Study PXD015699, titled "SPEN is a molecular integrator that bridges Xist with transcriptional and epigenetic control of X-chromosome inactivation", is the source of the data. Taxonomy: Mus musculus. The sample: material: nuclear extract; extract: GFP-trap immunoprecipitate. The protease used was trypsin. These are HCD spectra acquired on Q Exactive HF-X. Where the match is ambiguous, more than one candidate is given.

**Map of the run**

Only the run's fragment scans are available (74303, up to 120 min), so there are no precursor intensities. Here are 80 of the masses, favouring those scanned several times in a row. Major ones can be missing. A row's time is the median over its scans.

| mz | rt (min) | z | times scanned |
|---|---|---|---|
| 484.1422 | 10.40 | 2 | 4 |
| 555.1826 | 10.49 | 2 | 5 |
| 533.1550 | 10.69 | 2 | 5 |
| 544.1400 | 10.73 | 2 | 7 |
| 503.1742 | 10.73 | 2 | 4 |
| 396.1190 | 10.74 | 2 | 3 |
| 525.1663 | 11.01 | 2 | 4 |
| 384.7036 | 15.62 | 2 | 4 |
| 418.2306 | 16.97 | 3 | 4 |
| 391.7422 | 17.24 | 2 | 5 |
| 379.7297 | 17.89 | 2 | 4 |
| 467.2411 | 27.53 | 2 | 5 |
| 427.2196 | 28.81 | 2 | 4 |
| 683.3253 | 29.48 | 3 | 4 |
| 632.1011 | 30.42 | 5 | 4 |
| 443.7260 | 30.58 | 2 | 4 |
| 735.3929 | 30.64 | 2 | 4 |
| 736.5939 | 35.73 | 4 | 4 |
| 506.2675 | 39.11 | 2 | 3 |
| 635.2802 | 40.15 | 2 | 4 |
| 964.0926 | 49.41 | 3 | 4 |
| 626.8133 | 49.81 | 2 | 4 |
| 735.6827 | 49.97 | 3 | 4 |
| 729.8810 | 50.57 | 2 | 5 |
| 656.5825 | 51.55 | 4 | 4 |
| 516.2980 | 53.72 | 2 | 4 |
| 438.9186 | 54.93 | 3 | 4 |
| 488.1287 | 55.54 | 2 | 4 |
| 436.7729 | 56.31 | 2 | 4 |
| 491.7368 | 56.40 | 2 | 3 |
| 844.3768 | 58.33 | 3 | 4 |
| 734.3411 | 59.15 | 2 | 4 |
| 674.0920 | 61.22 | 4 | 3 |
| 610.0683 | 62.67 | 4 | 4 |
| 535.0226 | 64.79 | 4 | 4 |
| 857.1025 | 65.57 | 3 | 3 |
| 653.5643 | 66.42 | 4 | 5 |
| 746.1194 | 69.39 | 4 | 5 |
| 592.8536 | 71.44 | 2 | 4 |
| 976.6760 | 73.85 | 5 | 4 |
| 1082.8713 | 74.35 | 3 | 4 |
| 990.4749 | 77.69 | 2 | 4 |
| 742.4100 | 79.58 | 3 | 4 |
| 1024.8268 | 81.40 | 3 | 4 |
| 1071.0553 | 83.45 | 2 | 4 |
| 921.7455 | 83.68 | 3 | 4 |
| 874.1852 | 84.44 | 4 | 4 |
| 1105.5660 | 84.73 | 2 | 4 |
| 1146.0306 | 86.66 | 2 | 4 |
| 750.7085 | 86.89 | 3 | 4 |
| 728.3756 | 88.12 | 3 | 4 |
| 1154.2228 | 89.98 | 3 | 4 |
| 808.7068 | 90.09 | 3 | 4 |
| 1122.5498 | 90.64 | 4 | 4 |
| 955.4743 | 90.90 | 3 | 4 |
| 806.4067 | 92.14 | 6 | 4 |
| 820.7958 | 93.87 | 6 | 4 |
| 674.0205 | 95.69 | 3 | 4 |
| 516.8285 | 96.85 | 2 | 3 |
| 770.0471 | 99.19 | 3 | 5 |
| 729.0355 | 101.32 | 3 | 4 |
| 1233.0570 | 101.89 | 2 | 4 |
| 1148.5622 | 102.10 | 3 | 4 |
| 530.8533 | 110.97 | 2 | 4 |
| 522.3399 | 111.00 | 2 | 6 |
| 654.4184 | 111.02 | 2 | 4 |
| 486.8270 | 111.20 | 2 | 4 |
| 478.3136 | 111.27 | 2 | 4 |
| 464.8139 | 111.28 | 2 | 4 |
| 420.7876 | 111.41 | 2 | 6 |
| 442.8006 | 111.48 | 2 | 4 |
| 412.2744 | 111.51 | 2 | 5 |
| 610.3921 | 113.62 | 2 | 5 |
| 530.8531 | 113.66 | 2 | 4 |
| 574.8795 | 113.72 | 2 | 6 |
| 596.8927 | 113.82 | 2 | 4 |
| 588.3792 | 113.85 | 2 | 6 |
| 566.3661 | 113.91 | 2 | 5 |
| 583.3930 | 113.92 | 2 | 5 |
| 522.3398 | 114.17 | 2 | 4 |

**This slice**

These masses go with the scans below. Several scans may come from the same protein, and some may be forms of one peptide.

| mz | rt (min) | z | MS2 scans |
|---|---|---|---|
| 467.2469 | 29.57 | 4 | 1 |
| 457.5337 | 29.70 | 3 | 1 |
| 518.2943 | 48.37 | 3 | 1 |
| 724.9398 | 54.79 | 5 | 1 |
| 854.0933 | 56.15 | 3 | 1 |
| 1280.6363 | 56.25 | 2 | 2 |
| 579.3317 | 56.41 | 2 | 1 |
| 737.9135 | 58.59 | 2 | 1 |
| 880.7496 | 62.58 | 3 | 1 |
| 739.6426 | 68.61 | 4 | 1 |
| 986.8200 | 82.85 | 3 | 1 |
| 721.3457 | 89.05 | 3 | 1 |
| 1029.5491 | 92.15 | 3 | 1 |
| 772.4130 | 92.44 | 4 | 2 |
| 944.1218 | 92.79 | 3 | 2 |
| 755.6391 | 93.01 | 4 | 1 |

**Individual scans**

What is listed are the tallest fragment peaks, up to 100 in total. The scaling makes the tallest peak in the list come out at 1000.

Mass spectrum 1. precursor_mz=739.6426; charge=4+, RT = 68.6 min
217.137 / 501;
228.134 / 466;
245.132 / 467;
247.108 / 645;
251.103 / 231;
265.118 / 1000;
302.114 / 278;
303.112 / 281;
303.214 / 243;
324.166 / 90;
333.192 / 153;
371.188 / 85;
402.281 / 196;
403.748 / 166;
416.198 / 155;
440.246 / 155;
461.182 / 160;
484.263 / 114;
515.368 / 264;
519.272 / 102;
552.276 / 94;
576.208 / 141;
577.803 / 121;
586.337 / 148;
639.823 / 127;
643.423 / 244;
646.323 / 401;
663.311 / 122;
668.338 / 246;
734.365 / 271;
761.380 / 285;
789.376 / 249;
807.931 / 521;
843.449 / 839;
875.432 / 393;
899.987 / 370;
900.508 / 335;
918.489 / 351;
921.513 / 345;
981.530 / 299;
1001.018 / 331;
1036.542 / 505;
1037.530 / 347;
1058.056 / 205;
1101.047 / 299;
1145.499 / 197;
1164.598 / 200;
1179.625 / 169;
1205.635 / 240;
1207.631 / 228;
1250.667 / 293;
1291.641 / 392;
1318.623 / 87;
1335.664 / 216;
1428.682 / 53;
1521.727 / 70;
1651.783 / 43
Ions assigned: {"y11(2+)": 577.803, "y12": 1291.641, "y12(2+)": 646.323, "y19(2+)": 1001.018, "b2": 245.132, "a2": 217.137}
Candidate peptides:
* LMVQAADLLSAIHTSLHHGIQAQNGTTK (60%)
* anything else (40%)
Likely also present: EYWDYESHVVEWGNQDDYQLVRK, 4+, precursor 740.34. Ions: y2 303.214, y3 402.281, y4 515.368, y5 643.423, y7 921.513, y8 1036.542, y9 1164.598, y11 1335.664

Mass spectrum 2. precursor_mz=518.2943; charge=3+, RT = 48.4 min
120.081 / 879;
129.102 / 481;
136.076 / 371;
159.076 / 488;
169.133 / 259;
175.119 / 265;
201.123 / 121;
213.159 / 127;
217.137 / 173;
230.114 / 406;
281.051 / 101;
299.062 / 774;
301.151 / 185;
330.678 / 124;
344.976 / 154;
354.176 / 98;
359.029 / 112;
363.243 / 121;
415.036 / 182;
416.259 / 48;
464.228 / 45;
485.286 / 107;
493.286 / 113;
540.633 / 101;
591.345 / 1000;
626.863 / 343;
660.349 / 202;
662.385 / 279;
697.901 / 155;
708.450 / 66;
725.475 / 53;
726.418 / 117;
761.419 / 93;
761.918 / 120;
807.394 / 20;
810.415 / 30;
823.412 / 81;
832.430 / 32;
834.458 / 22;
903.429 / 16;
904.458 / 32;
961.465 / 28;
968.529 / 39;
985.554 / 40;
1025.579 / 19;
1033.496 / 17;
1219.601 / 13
Ions assigned: {"y1": 175.119, "y6": 725.475, "y6(2+)": 363.243, "y8": 985.554, "y8(2+)": 493.286, "y10(2+)": 591.345, "y11(2+)": 626.863, "y12(2+)": 662.385, "y13(2+)": 697.901, "y14(2+)": 726.418, "b2": 159.076, "b3": 230.114, "b4": 301.151, "y6-NH3": 708.450, "y8-NH3": 968.529, "b5-H2O": 354.176}
Candidate peptides:
* TGAAAPVMEPILR[+14.0157]GR (80%)
* anything else (20%)

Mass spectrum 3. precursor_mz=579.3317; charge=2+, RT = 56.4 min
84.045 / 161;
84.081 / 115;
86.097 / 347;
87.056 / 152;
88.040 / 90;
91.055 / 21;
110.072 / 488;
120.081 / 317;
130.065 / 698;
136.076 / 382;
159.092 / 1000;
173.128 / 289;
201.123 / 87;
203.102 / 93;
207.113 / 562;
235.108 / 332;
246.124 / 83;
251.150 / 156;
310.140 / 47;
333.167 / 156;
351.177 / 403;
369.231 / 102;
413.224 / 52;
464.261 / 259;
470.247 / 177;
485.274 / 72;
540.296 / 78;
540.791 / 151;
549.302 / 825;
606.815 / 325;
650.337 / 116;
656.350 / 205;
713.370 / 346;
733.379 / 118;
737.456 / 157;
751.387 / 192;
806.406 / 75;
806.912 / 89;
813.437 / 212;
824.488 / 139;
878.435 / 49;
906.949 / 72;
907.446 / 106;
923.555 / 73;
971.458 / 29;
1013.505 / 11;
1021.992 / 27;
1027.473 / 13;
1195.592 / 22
Ions assigned: {"y7": 737.456, "y7(2+)": 369.231, "y8": 824.488, "y9": 923.555, "b2": 235.108, "a2": 207.113, "K-NH3 immonium": 84.081, "L/I immonium": 86.097, "F immonium": 120.081}
Candidate peptides:
* SFVSPPVLSPK (90%)
Likely also present: NVHLWTPTEGGSWNVDQRPFVGHTR, 5+, precursor 578.89. Ions: b3 351.177, y3 413.224, b4 464.261, y4 470.247, b5 650.337, b6 751.387, y7 813.437

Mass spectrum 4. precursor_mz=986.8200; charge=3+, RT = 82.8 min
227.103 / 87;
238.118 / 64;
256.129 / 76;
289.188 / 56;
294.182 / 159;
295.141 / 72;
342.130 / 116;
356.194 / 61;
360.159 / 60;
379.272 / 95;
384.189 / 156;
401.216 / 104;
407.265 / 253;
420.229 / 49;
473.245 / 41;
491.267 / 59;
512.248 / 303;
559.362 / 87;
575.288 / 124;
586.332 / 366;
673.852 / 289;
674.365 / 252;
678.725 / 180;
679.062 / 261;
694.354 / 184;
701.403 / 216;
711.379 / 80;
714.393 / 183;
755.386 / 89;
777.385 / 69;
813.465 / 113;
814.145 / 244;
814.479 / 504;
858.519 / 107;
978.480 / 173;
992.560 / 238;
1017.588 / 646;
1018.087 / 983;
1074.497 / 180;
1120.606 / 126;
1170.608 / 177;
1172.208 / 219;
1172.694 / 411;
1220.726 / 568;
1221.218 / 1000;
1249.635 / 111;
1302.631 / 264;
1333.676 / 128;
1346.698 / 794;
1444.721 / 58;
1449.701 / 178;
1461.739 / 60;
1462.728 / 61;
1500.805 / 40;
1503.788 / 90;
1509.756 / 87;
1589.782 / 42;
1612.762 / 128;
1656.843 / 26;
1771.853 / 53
Ions assigned: {"y5": 559.362, "y8": 858.519, "y10": 1120.606, "y11": 1249.635, "y12": 1346.698, "y12(2+)": 673.852, "y13": 1509.756, "y13(2+)": 755.386, "y14": 1656.843, "y15": 1771.853, "b5": 575.288, "b12": 1302.631, "b13": 1449.701, "b14": 1612.762, "internal-PED": 342.130}
Candidate peptides:
* KLMSDPDSSIIDFYPEDFAIDLNGKK (90%)

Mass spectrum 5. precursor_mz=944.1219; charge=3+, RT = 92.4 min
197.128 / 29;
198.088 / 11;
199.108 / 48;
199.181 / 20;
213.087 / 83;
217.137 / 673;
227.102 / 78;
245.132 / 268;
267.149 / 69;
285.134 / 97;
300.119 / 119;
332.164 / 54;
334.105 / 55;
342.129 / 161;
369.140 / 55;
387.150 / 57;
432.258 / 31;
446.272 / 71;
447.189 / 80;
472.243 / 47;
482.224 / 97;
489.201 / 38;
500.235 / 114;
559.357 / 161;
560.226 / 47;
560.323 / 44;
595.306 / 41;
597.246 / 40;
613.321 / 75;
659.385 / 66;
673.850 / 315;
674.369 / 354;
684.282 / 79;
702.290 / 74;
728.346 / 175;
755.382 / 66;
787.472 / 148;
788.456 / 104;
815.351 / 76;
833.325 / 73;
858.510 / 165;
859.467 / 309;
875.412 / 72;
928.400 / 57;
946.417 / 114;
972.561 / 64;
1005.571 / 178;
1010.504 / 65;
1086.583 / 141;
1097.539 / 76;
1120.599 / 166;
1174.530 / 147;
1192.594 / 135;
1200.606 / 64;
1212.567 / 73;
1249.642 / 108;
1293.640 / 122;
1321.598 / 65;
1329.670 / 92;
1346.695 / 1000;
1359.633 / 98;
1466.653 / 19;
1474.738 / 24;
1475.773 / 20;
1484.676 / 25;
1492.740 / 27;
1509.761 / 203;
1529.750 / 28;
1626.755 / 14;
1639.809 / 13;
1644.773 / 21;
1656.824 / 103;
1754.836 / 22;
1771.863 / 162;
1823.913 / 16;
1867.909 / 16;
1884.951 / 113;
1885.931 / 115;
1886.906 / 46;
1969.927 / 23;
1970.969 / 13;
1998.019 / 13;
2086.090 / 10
Relative to scan 4, the neutral mass is about 128.09 Da lighter. Shared peaks include that scan's y10, y11, y12, y12(2+), y13, y13(2+), y14 and y15. Shifted by that mass: that scan's b5 to 447.189 (b4 here), b12 to 1174.530 (b11 here), b13 to 1321.598 (b12 here), b14 to 1484.676 (b13 here).
Ions assigned: {"y4": 446.272, "y5": 559.357, "y7": 787.472, "y8": 858.510, "y9": 1005.571, "y10": 1120.599, "y11": 1249.642, "y12": 1346.695, "y12(2+)": 673.850, "y13": 1509.761, "y13(2+)": 755.382, "y14": 1656.824, "y15": 1771.863, "y16": 1884.951, "y17": 1998.019, "y21(2+)": 1192.594, "b2": 245.132, "b3": 332.164, "b4": 447.189, "b8": 833.325, "b9": 946.417, "b11": 1174.530, "b12": 1321.598, "b13": 1484.676, "y12-NH3": 1329.670, "y13-NH3": 1492.740, "y14-NH3": 1639.809, "y15-NH3": 1754.836, "y16-NH3": 1867.909, "b9-H2O": 928.400, "b13-H2O": 1466.653, "a2": 217.137, "internal-PE-CO": 199.108, "internal-DP": 213.087, "internal-PE": 227.102, "internal-SDP": 300.119, "internal-MSD": 334.105, "internal-PED": 342.129, "internal-PDSS": 387.150, "internal-PEDF": 489.201, "internal-PDSSI": 500.235, "internal-PDSSII": 613.321}
Candidate peptides:
* LMSDPDSSIIDFYPEDFAIDLNGKK (99%)

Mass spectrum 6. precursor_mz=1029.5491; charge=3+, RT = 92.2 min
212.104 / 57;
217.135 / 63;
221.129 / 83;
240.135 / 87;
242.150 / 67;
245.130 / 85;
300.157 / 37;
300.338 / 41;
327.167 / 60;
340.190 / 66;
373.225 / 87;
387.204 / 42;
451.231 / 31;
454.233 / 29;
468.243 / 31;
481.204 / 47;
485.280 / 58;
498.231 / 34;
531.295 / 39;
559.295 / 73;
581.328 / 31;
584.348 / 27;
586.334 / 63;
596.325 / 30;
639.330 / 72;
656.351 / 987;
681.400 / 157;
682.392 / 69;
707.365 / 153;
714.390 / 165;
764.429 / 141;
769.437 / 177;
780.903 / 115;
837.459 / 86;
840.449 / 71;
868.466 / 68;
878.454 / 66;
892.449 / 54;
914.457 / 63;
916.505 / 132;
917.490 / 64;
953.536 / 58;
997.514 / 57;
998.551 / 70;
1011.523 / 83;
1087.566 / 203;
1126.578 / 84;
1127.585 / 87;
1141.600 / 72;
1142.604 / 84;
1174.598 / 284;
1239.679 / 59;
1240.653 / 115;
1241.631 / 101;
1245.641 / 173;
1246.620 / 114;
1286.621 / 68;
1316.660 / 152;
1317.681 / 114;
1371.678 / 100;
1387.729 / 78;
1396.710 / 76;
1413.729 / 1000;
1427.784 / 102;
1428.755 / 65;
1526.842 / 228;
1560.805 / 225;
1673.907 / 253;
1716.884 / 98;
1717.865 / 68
Ions assigned: {"y4": 559.295, "y5": 656.351, "y6": 769.437, "y7": 916.505, "y9": 1087.566, "y10": 1174.598, "y11": 1245.641, "y12": 1316.660, "y13": 1413.729, "y13(2+)": 707.365, "y14": 1560.805, "y14(2+)": 780.903, "y16": 1716.884, "b5": 531.295, "b13": 1427.784, "b13(2+)": 714.390, "b14": 1526.842, "b15": 1673.907, "b15(2+)": 837.459, "y5-NH3": 639.330, "y13-NH3": 1396.710, "internal-PF-CO": 217.135, "internal-PAA": 240.135, "internal-QL": 242.150, "internal-PF": 245.130, "internal-PAAS": 327.167, "internal-PLE": 340.190, "internal-KPF": 373.225, "internal-FPAA": 387.204, "internal-PLEQ": 468.243, "internal-PAASGN": 498.231, "internal-PLEQL": 581.328}
Candidate peptides:
* GTKPFKPLEQLMGVFPAASGNFLPPTWR (99%)

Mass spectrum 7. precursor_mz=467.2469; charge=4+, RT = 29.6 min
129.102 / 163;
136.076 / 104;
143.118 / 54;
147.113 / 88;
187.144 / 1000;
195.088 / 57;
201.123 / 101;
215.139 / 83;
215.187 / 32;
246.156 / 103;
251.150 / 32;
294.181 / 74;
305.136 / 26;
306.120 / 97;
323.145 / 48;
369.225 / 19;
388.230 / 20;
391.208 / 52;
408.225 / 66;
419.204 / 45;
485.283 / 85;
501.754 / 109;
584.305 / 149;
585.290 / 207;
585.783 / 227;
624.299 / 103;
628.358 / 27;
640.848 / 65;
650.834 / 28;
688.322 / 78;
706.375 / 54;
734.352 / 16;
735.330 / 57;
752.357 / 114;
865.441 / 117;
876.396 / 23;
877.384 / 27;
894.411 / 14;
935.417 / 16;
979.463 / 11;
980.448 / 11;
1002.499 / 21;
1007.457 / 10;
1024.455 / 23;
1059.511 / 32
Ions assigned: no ion series assigned
Candidate peptides: not identified
Part of the spectrum fits: TIQGHLQSENFK, 3+, precursor 467.91. Ions: y1 147.113, b2 215.139, y2 294.181, y3 408.225, y5 624.299, y6 752.357, y7 865.441, y8 1002.499

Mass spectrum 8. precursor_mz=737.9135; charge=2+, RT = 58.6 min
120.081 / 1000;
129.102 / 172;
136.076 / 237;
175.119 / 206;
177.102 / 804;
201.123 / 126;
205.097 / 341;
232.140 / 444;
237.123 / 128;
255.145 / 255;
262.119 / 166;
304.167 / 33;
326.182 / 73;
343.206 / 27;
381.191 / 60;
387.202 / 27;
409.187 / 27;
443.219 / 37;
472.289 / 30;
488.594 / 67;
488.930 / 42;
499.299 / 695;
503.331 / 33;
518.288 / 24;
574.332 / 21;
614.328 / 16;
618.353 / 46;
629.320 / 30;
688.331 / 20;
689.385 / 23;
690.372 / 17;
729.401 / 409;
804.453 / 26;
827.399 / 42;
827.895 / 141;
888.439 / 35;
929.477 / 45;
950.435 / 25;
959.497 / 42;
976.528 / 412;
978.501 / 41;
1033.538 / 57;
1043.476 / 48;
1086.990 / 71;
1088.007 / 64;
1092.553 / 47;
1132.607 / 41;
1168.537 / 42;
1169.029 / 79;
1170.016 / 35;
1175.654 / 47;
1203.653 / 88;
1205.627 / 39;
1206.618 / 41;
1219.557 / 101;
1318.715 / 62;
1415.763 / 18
Ions assigned: {"y1": 175.119, "y3": 343.206, "y5": 499.299, "y6": 614.328, "y9": 929.477, "y10": 1092.553, "y11": 1205.627, "y12": 1318.715, "b8": 976.528, "b9": 1033.538, "b10": 1132.607, "b11": 1203.653, "y2-NH3": 255.145, "y3-NH3": 326.182, "b8-NH3": 959.497, "a11": 1175.654, "precursor-NH3(2+)": 729.401, "Y immonium": 136.076}
Candidate peptides:
* RLLYMAIDGVAPR (99%)

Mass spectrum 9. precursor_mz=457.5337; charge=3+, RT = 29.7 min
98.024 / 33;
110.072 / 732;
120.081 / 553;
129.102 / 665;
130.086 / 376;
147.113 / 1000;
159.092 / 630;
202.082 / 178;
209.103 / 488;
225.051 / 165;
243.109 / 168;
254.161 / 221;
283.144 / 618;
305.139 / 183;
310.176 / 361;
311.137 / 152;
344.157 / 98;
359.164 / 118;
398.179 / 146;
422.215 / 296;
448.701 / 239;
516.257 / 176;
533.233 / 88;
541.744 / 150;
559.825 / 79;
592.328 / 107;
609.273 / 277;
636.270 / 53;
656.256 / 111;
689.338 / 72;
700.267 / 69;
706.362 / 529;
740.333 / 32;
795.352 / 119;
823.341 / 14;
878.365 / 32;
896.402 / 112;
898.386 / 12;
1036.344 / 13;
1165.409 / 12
Ions assigned: {"y2": 243.109, "y3": 344.157, "y5": 609.273, "y5(2+)": 305.139, "y6": 795.352, "y6(2+)": 398.179, "y7": 896.402, "y7(2+)": 448.701, "y8(2+)": 541.744, "b2": 202.082, "y8-NH3(2+)": 533.233, "H immonium": 110.072, "W immonium": 159.092}
Candidate peptides:
* NSSWTWHQTHS (99%)

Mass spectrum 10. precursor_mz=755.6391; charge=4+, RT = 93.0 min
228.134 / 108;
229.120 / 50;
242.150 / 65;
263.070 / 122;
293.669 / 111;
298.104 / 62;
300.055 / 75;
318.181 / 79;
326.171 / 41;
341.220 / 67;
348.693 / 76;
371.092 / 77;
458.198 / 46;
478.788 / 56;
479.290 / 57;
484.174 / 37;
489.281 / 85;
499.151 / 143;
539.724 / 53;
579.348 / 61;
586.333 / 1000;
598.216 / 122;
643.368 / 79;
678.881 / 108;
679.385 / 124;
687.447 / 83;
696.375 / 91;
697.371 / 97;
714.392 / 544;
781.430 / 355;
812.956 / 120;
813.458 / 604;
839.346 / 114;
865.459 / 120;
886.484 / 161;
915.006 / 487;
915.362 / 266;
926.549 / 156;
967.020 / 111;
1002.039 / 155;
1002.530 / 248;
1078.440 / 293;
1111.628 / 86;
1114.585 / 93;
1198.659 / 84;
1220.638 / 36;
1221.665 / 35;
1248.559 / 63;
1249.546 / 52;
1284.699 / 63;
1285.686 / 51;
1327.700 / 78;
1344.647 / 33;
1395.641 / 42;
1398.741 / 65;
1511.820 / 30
Ions assigned: {"y9": 1114.585, "y11": 1284.699, "y12": 1398.741, "y13": 1511.820, "y14(2+)": 812.956, "y15(2+)": 886.484, "y16(2+)": 915.006, "b8(2+)": 458.198, "b9": 1078.440, "b9(2+)": 539.724, "b11": 1248.559, "b12": 1395.641}
Candidate peptides:
* GRQEDAEEYLGFILNGLHEEMLSLKK (90%)

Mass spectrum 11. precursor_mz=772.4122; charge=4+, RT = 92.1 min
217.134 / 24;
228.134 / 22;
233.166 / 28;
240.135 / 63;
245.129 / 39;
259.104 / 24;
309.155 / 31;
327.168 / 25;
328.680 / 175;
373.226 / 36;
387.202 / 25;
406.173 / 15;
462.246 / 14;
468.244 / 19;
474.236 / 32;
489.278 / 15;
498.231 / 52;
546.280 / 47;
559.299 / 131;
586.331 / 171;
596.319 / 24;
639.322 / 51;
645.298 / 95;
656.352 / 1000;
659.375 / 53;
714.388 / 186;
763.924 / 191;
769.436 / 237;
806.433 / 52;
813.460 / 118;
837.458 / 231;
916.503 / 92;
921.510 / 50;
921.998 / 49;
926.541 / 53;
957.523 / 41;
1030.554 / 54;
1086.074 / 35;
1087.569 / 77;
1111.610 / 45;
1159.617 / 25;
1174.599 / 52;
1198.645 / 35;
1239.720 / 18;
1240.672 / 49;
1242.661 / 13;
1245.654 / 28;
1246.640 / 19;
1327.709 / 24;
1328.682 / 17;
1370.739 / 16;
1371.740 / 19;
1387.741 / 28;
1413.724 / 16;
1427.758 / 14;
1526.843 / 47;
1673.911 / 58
The same neutral mass as scan 6, in a different charge state and at about the same time. The peaks in common include scan 6's b15(2+), y4, y5, y6, y7, y9, y10 and y13.
Ions assigned: {"y3": 462.246, "y4": 559.299, "y5": 656.352, "y5(2+)": 328.680, "y6": 769.436, "y7": 916.503, "y8": 1030.554, "y9": 1087.569, "y10": 1174.599, "y13": 1413.724, "b11": 1239.720, "b12": 1370.739, "b13": 1427.758, "b13(2+)": 714.388, "b14": 1526.843, "b14(2+)": 763.924, "b15": 1673.911, "b15(2+)": 837.458, "b17(2+)": 921.510, "b21(2+)": 1086.074, "b22(2+)": 1159.617, "y5-NH3": 639.322, "internal-PF-CO": 217.134, "internal-PAA": 240.135, "internal-PF": 245.129, "internal-SGN": 259.104, "internal-PAAS": 327.168, "internal-KPF": 373.226, "internal-FPAA": 387.202, "internal-SGNF": 406.173, "internal-PLEQ": 468.244, "internal-PAASGN": 498.231, "b12 13C": 1371.740}
Candidate peptides:
* GTKPFKPLEQLMGVFPAASGNFLPPTWR (99%)

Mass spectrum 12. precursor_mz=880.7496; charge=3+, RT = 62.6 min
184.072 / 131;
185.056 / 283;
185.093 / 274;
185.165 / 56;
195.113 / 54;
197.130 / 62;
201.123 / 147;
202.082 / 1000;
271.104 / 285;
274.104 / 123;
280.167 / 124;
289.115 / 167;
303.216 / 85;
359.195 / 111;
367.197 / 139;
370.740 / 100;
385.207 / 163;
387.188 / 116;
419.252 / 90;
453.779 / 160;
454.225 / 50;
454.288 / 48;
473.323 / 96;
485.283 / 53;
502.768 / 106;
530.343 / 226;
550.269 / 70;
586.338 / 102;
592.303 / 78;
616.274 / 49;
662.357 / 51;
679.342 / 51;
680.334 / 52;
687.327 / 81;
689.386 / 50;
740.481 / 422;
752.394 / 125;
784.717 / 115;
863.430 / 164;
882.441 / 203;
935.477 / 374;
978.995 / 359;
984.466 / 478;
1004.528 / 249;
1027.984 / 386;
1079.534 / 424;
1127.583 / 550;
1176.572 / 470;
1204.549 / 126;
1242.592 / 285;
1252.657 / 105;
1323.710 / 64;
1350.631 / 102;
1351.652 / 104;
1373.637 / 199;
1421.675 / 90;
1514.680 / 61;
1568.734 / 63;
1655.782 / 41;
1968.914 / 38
Ions assigned: {"y2": 303.216, "y4": 473.323, "y5": 530.343, "y7": 740.481, "y7(2+)": 370.740, "y9": 1004.528, "y9(2+)": 502.768, "y13": 1350.631, "y14": 1421.675, "y15": 1568.734, "y16": 1655.782, "y19(2+)": 984.466, "y20(2+)": 1027.984, "y23(2+)": 1176.572, "y23(3+)": 784.717, "b2": 202.082, "b3": 289.115, "y9-H3PO4(2+)": 453.779, "y13-H3PO4": 1252.657, "y14-H3PO4": 1323.710, "y14-H3PO4(2+)": 662.357, "y19-H3PO4(2+)": 935.477, "y20-H3PO4(2+)": 978.995, "y23-H3PO4(2+)": 1127.583, "b2-H2O": 184.072, "b2-NH3": 185.056, "b3-H2O": 271.104, "internal-SP": 185.093, "internal-SI": 201.123, "internal-ASD": 274.104, "internal-SPSI": 385.207}
Candidate peptides:
* NSSPSISPNTSFASDGSPS[+79.9663]PLGGIKR (98%)

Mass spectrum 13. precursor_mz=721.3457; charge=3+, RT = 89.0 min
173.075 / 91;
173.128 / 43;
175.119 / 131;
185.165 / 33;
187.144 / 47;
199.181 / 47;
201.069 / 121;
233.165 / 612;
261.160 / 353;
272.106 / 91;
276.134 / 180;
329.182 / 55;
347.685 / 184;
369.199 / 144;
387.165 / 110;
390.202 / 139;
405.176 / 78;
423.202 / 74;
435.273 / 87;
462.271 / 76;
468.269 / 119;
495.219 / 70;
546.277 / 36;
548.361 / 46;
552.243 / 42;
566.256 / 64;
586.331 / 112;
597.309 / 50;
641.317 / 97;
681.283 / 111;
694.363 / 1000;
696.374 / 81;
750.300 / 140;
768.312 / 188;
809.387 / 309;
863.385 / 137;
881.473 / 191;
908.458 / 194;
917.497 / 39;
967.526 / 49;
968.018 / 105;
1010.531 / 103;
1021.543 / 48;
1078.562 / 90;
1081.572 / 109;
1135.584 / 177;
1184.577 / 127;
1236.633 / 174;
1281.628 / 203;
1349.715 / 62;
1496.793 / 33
Ions assigned: {"y1": 175.119, "y3": 435.273, "y4": 548.361, "y8": 1010.531, "y9": 1081.572, "y10": 1184.577, "y11": 1281.628, "y11(2+)": 641.317, "b4": 495.219, "b5": 566.256, "b6": 681.283, "b7": 768.312, "b7-H2O": 750.300, "b8-H2O": 863.385, "internal-PCA": 272.106}
Candidate peptides:
* HDELADSLPCAEGEFIFLR (99%)
Likely also present: FLEFQFLTGGLVDPEVHGR, 3+, precursor 721.04. Ions: b2 261.160, y3 369.199, b3 390.202, y4 468.269, y5 597.309, y6 694.363, y7 809.387, y8 908.458, y9 1021.543, y10 1078.562, y11 1135.584, y12 1236.633, y13 1349.715, y14 1496.793

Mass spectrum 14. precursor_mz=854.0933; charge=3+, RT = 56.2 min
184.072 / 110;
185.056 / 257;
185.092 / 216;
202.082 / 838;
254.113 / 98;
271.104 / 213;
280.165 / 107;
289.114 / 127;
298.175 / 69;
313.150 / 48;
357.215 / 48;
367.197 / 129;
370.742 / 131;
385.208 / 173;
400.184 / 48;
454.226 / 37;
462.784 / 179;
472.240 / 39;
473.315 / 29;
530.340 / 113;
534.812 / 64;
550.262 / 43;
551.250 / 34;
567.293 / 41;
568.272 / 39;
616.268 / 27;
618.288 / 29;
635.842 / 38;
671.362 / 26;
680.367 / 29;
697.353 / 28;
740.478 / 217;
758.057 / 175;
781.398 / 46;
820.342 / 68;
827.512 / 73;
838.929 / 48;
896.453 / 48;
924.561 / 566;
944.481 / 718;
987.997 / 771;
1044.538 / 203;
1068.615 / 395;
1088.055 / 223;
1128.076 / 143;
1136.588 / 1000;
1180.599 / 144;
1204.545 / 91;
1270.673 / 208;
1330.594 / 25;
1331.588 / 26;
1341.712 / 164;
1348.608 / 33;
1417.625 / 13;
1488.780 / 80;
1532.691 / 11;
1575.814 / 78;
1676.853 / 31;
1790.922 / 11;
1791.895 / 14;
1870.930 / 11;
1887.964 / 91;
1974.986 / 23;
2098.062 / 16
Against scan 12, the neutral mass is about 79.97 Da lighter. Recurring here: scan 12's b2, b3, y4, y5, y7 and y7(2+). Shifted by that mass, divided by the ion's charge: that scan's y9 to 924.561, y9(2+) to 462.784, y13 to 1270.673, y14 to 1341.712, y15 to 1488.780.
Ions assigned: {"y4": 473.315, "y5": 530.340, "y7": 740.478, "y7(2+)": 370.742, "y8": 827.512, "y9": 924.561, "y9(2+)": 462.784, "y11": 1068.615, "y11(2+)": 534.812, "y13": 1270.673, "y13(2+)": 635.842, "y14": 1341.712, "y14(2+)": 671.362, "y15": 1488.780, "y16": 1575.814, "y17": 1676.853, "y17(2+)": 838.929, "y19": 1887.964, "y19(2+)": 944.481, "y20": 1974.986, "y20(2+)": 987.997, "y21(2+)": 1044.538, "y22(2+)": 1088.055, "y23(2+)": 1136.588, "y23(3+)": 758.057, "b2": 202.082, "b3": 289.114, "y19-NH3": 1870.930, "y23-NH3(2+)": 1128.076, "b2-H2O": 184.072, "b2-NH3": 185.056, "b3-H2O": 271.104, "b6-H2O": 568.272, "internal-SP": 185.092, "internal-PSI-H2O": 280.165, "internal-PSI": 298.175, "internal-PNT": 313.150, "internal-SPSI": 385.208, "internal-SPNT": 400.184, "internal-PNTSFA": 618.288}
Candidate peptides:
* NSSPSISPNTSFASDGSPSPLGGIKR (99%)

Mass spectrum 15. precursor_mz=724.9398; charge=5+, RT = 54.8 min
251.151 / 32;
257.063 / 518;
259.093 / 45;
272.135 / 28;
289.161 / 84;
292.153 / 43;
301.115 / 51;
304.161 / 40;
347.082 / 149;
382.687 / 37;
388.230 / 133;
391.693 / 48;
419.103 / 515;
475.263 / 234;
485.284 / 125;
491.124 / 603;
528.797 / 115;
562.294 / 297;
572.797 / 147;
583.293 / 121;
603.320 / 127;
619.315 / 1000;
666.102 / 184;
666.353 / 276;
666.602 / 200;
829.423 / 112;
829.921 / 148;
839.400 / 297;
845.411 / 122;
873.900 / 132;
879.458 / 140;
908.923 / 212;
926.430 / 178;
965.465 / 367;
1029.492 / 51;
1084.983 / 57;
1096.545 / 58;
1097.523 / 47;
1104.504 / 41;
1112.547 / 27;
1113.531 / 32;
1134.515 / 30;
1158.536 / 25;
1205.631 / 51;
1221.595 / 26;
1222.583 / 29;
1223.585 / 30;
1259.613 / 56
Ions assigned: {"y2": 289.161, "y3": 388.230, "y4": 475.263, "y5": 562.294, "y6": 619.315, "y7(2+)": 391.693, "y8": 839.400, "y9": 926.430, "b7": 583.293, "b7(2+)": 292.153, "b13": 1096.545, "b14": 1259.613, "b19(2+)": 908.923, "b20(2+)": 965.465, "y2-NH3": 272.135, "y7-H2O(2+)": 382.687, "internal-EE": 259.093}
Candidate peptides:
* GRPGSGASGVGNVYHFSDALKEEESYSGYGSSVNR (90%)

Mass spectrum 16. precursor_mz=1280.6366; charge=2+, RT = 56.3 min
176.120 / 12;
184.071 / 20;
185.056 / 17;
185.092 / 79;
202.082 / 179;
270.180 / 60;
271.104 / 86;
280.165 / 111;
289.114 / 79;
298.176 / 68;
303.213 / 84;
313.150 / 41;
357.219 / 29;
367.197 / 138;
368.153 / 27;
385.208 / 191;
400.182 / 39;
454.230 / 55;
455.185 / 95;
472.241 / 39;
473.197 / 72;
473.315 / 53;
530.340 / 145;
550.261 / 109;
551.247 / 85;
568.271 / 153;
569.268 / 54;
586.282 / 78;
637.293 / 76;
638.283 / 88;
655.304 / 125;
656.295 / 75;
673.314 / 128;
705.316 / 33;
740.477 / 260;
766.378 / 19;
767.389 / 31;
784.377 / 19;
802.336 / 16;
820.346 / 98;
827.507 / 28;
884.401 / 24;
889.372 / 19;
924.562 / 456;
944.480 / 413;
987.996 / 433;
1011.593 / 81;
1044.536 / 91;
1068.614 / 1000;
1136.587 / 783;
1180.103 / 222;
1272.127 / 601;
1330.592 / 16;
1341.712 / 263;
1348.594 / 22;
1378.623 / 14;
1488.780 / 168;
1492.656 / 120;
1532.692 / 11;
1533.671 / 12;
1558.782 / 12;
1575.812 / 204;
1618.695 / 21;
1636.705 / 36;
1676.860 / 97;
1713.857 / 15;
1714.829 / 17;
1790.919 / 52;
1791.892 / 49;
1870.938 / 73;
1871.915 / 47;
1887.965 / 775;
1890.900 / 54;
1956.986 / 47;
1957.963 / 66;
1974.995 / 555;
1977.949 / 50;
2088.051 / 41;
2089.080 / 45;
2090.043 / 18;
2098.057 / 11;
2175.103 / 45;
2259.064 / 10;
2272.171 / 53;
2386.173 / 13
The same neutral mass as scan 14, at another charge and at about the same time. The peaks in common include scan 14's y16, y17, y19, y19(2+), y20, y20(2+), y21(2+) and y23(2+).
Ions assigned: {"y2": 303.213, "y4": 473.315, "y5": 530.340, "y7": 740.477, "y8": 827.507, "y9": 924.562, "y10": 1011.593, "y11": 1068.614, "y14": 1341.712, "y15": 1488.780, "y16": 1575.812, "y17": 1676.860, "y19": 1887.965, "y19(2+)": 944.480, "y20": 1974.995, "y20(2+)": 987.996, "y21(2+)": 1044.536, "y22": 2175.103, "y23": 2272.171, "y23(2+)": 1136.587, "y24(2+)": 1180.103, "b2": 202.082, "b3": 289.114, "b5": 473.197, "b6": 586.282, "b7": 673.314, "b9": 884.401, "b15": 1492.656, "b17": 1636.705, "y16-NH3": 1558.782, "y19-NH3": 1870.938, "y20-H2O": 1956.986, "y20-NH3": 1957.963, "b2-H2O": 184.071, "b2-NH3": 185.056, "b3-H2O": 271.104, "b4-H2O": 368.153, "b5-H2O": 455.185, "b6-H2O": 568.271, "b7-H2O": 655.304, "b17-H2O": 1618.695, "precursor-NH3(2+)": 1272.127, "internal-SP": 185.092, "internal-PSI-H2O": 280.165, "internal-PSI": 298.176, "internal-PNT": 313.150, "internal-SPSI": 385.208, "internal-SPNT": 400.182}
Candidate peptides:
* NSSPSISPNTSFASDGSPSPLGGIKR (99%)

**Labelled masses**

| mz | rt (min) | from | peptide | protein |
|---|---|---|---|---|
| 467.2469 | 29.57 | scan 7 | not assigned | - |
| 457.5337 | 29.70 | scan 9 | NSSWTWHQTHS | Dmrtc1c2 |
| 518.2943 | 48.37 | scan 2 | TGAAAPVMEPILR[+14.0157]GR (uncertain) | Dmrtc1c2, if the peptide is right |
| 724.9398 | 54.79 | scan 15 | GRPGSGASGVGNVYHFSDALKEEESYSGYGSSVNR | Rbm12b1 (or a close relative) |
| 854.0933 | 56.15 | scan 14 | NSSPSISPNTSFASDGSPSPLGGIKR | Xrn2 |
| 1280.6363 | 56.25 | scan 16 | NSSPSISPNTSFASDGSPSPLGGIKR | Xrn2 |
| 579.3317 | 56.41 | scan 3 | SFVSPPVLSPK | Naa35 |
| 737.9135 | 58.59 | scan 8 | RLLYMAIDGVAPR | Xrn2 |
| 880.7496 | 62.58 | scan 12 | NSSPSISPNTSFASDGSPS[+79.9663]PLGGIKR | Xrn2 |
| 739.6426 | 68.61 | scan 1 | LMVQAADLLSAIHTSLHHGIQAQNGTTK (uncertain) | Naa35, if the peptide is right |
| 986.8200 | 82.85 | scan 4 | KLMSDPDSSIIDFYPEDFAIDLNGKK | Xrn2 |
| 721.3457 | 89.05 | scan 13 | HDELADSLPCAEGEFIFLR | Xrn2 |
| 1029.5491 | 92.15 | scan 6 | GTKPFKPLEQLMGVFPAASGNFLPPTWR | Xrn2 |
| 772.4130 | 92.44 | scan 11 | GTKPFKPLEQLMGVFPAASGNFLPPTWR | Xrn2 |
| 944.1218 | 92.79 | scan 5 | LMSDPDSSIIDFYPEDFAIDLNGKK | Xrn2 |
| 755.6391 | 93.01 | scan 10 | GRQEDAEEYLGFILNGLHEEMLSLKK | Usp10 |

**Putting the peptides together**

- Scans 4, 5, 6, 8, 11, 12, 13, 14 and 16: 6 peptides of 5'-3' exoribonuclease 2 (Xrn2, Q9DBR1). These scans cover residues 96-108, 287-305, 469-494 and 588-641 of its 951 residues.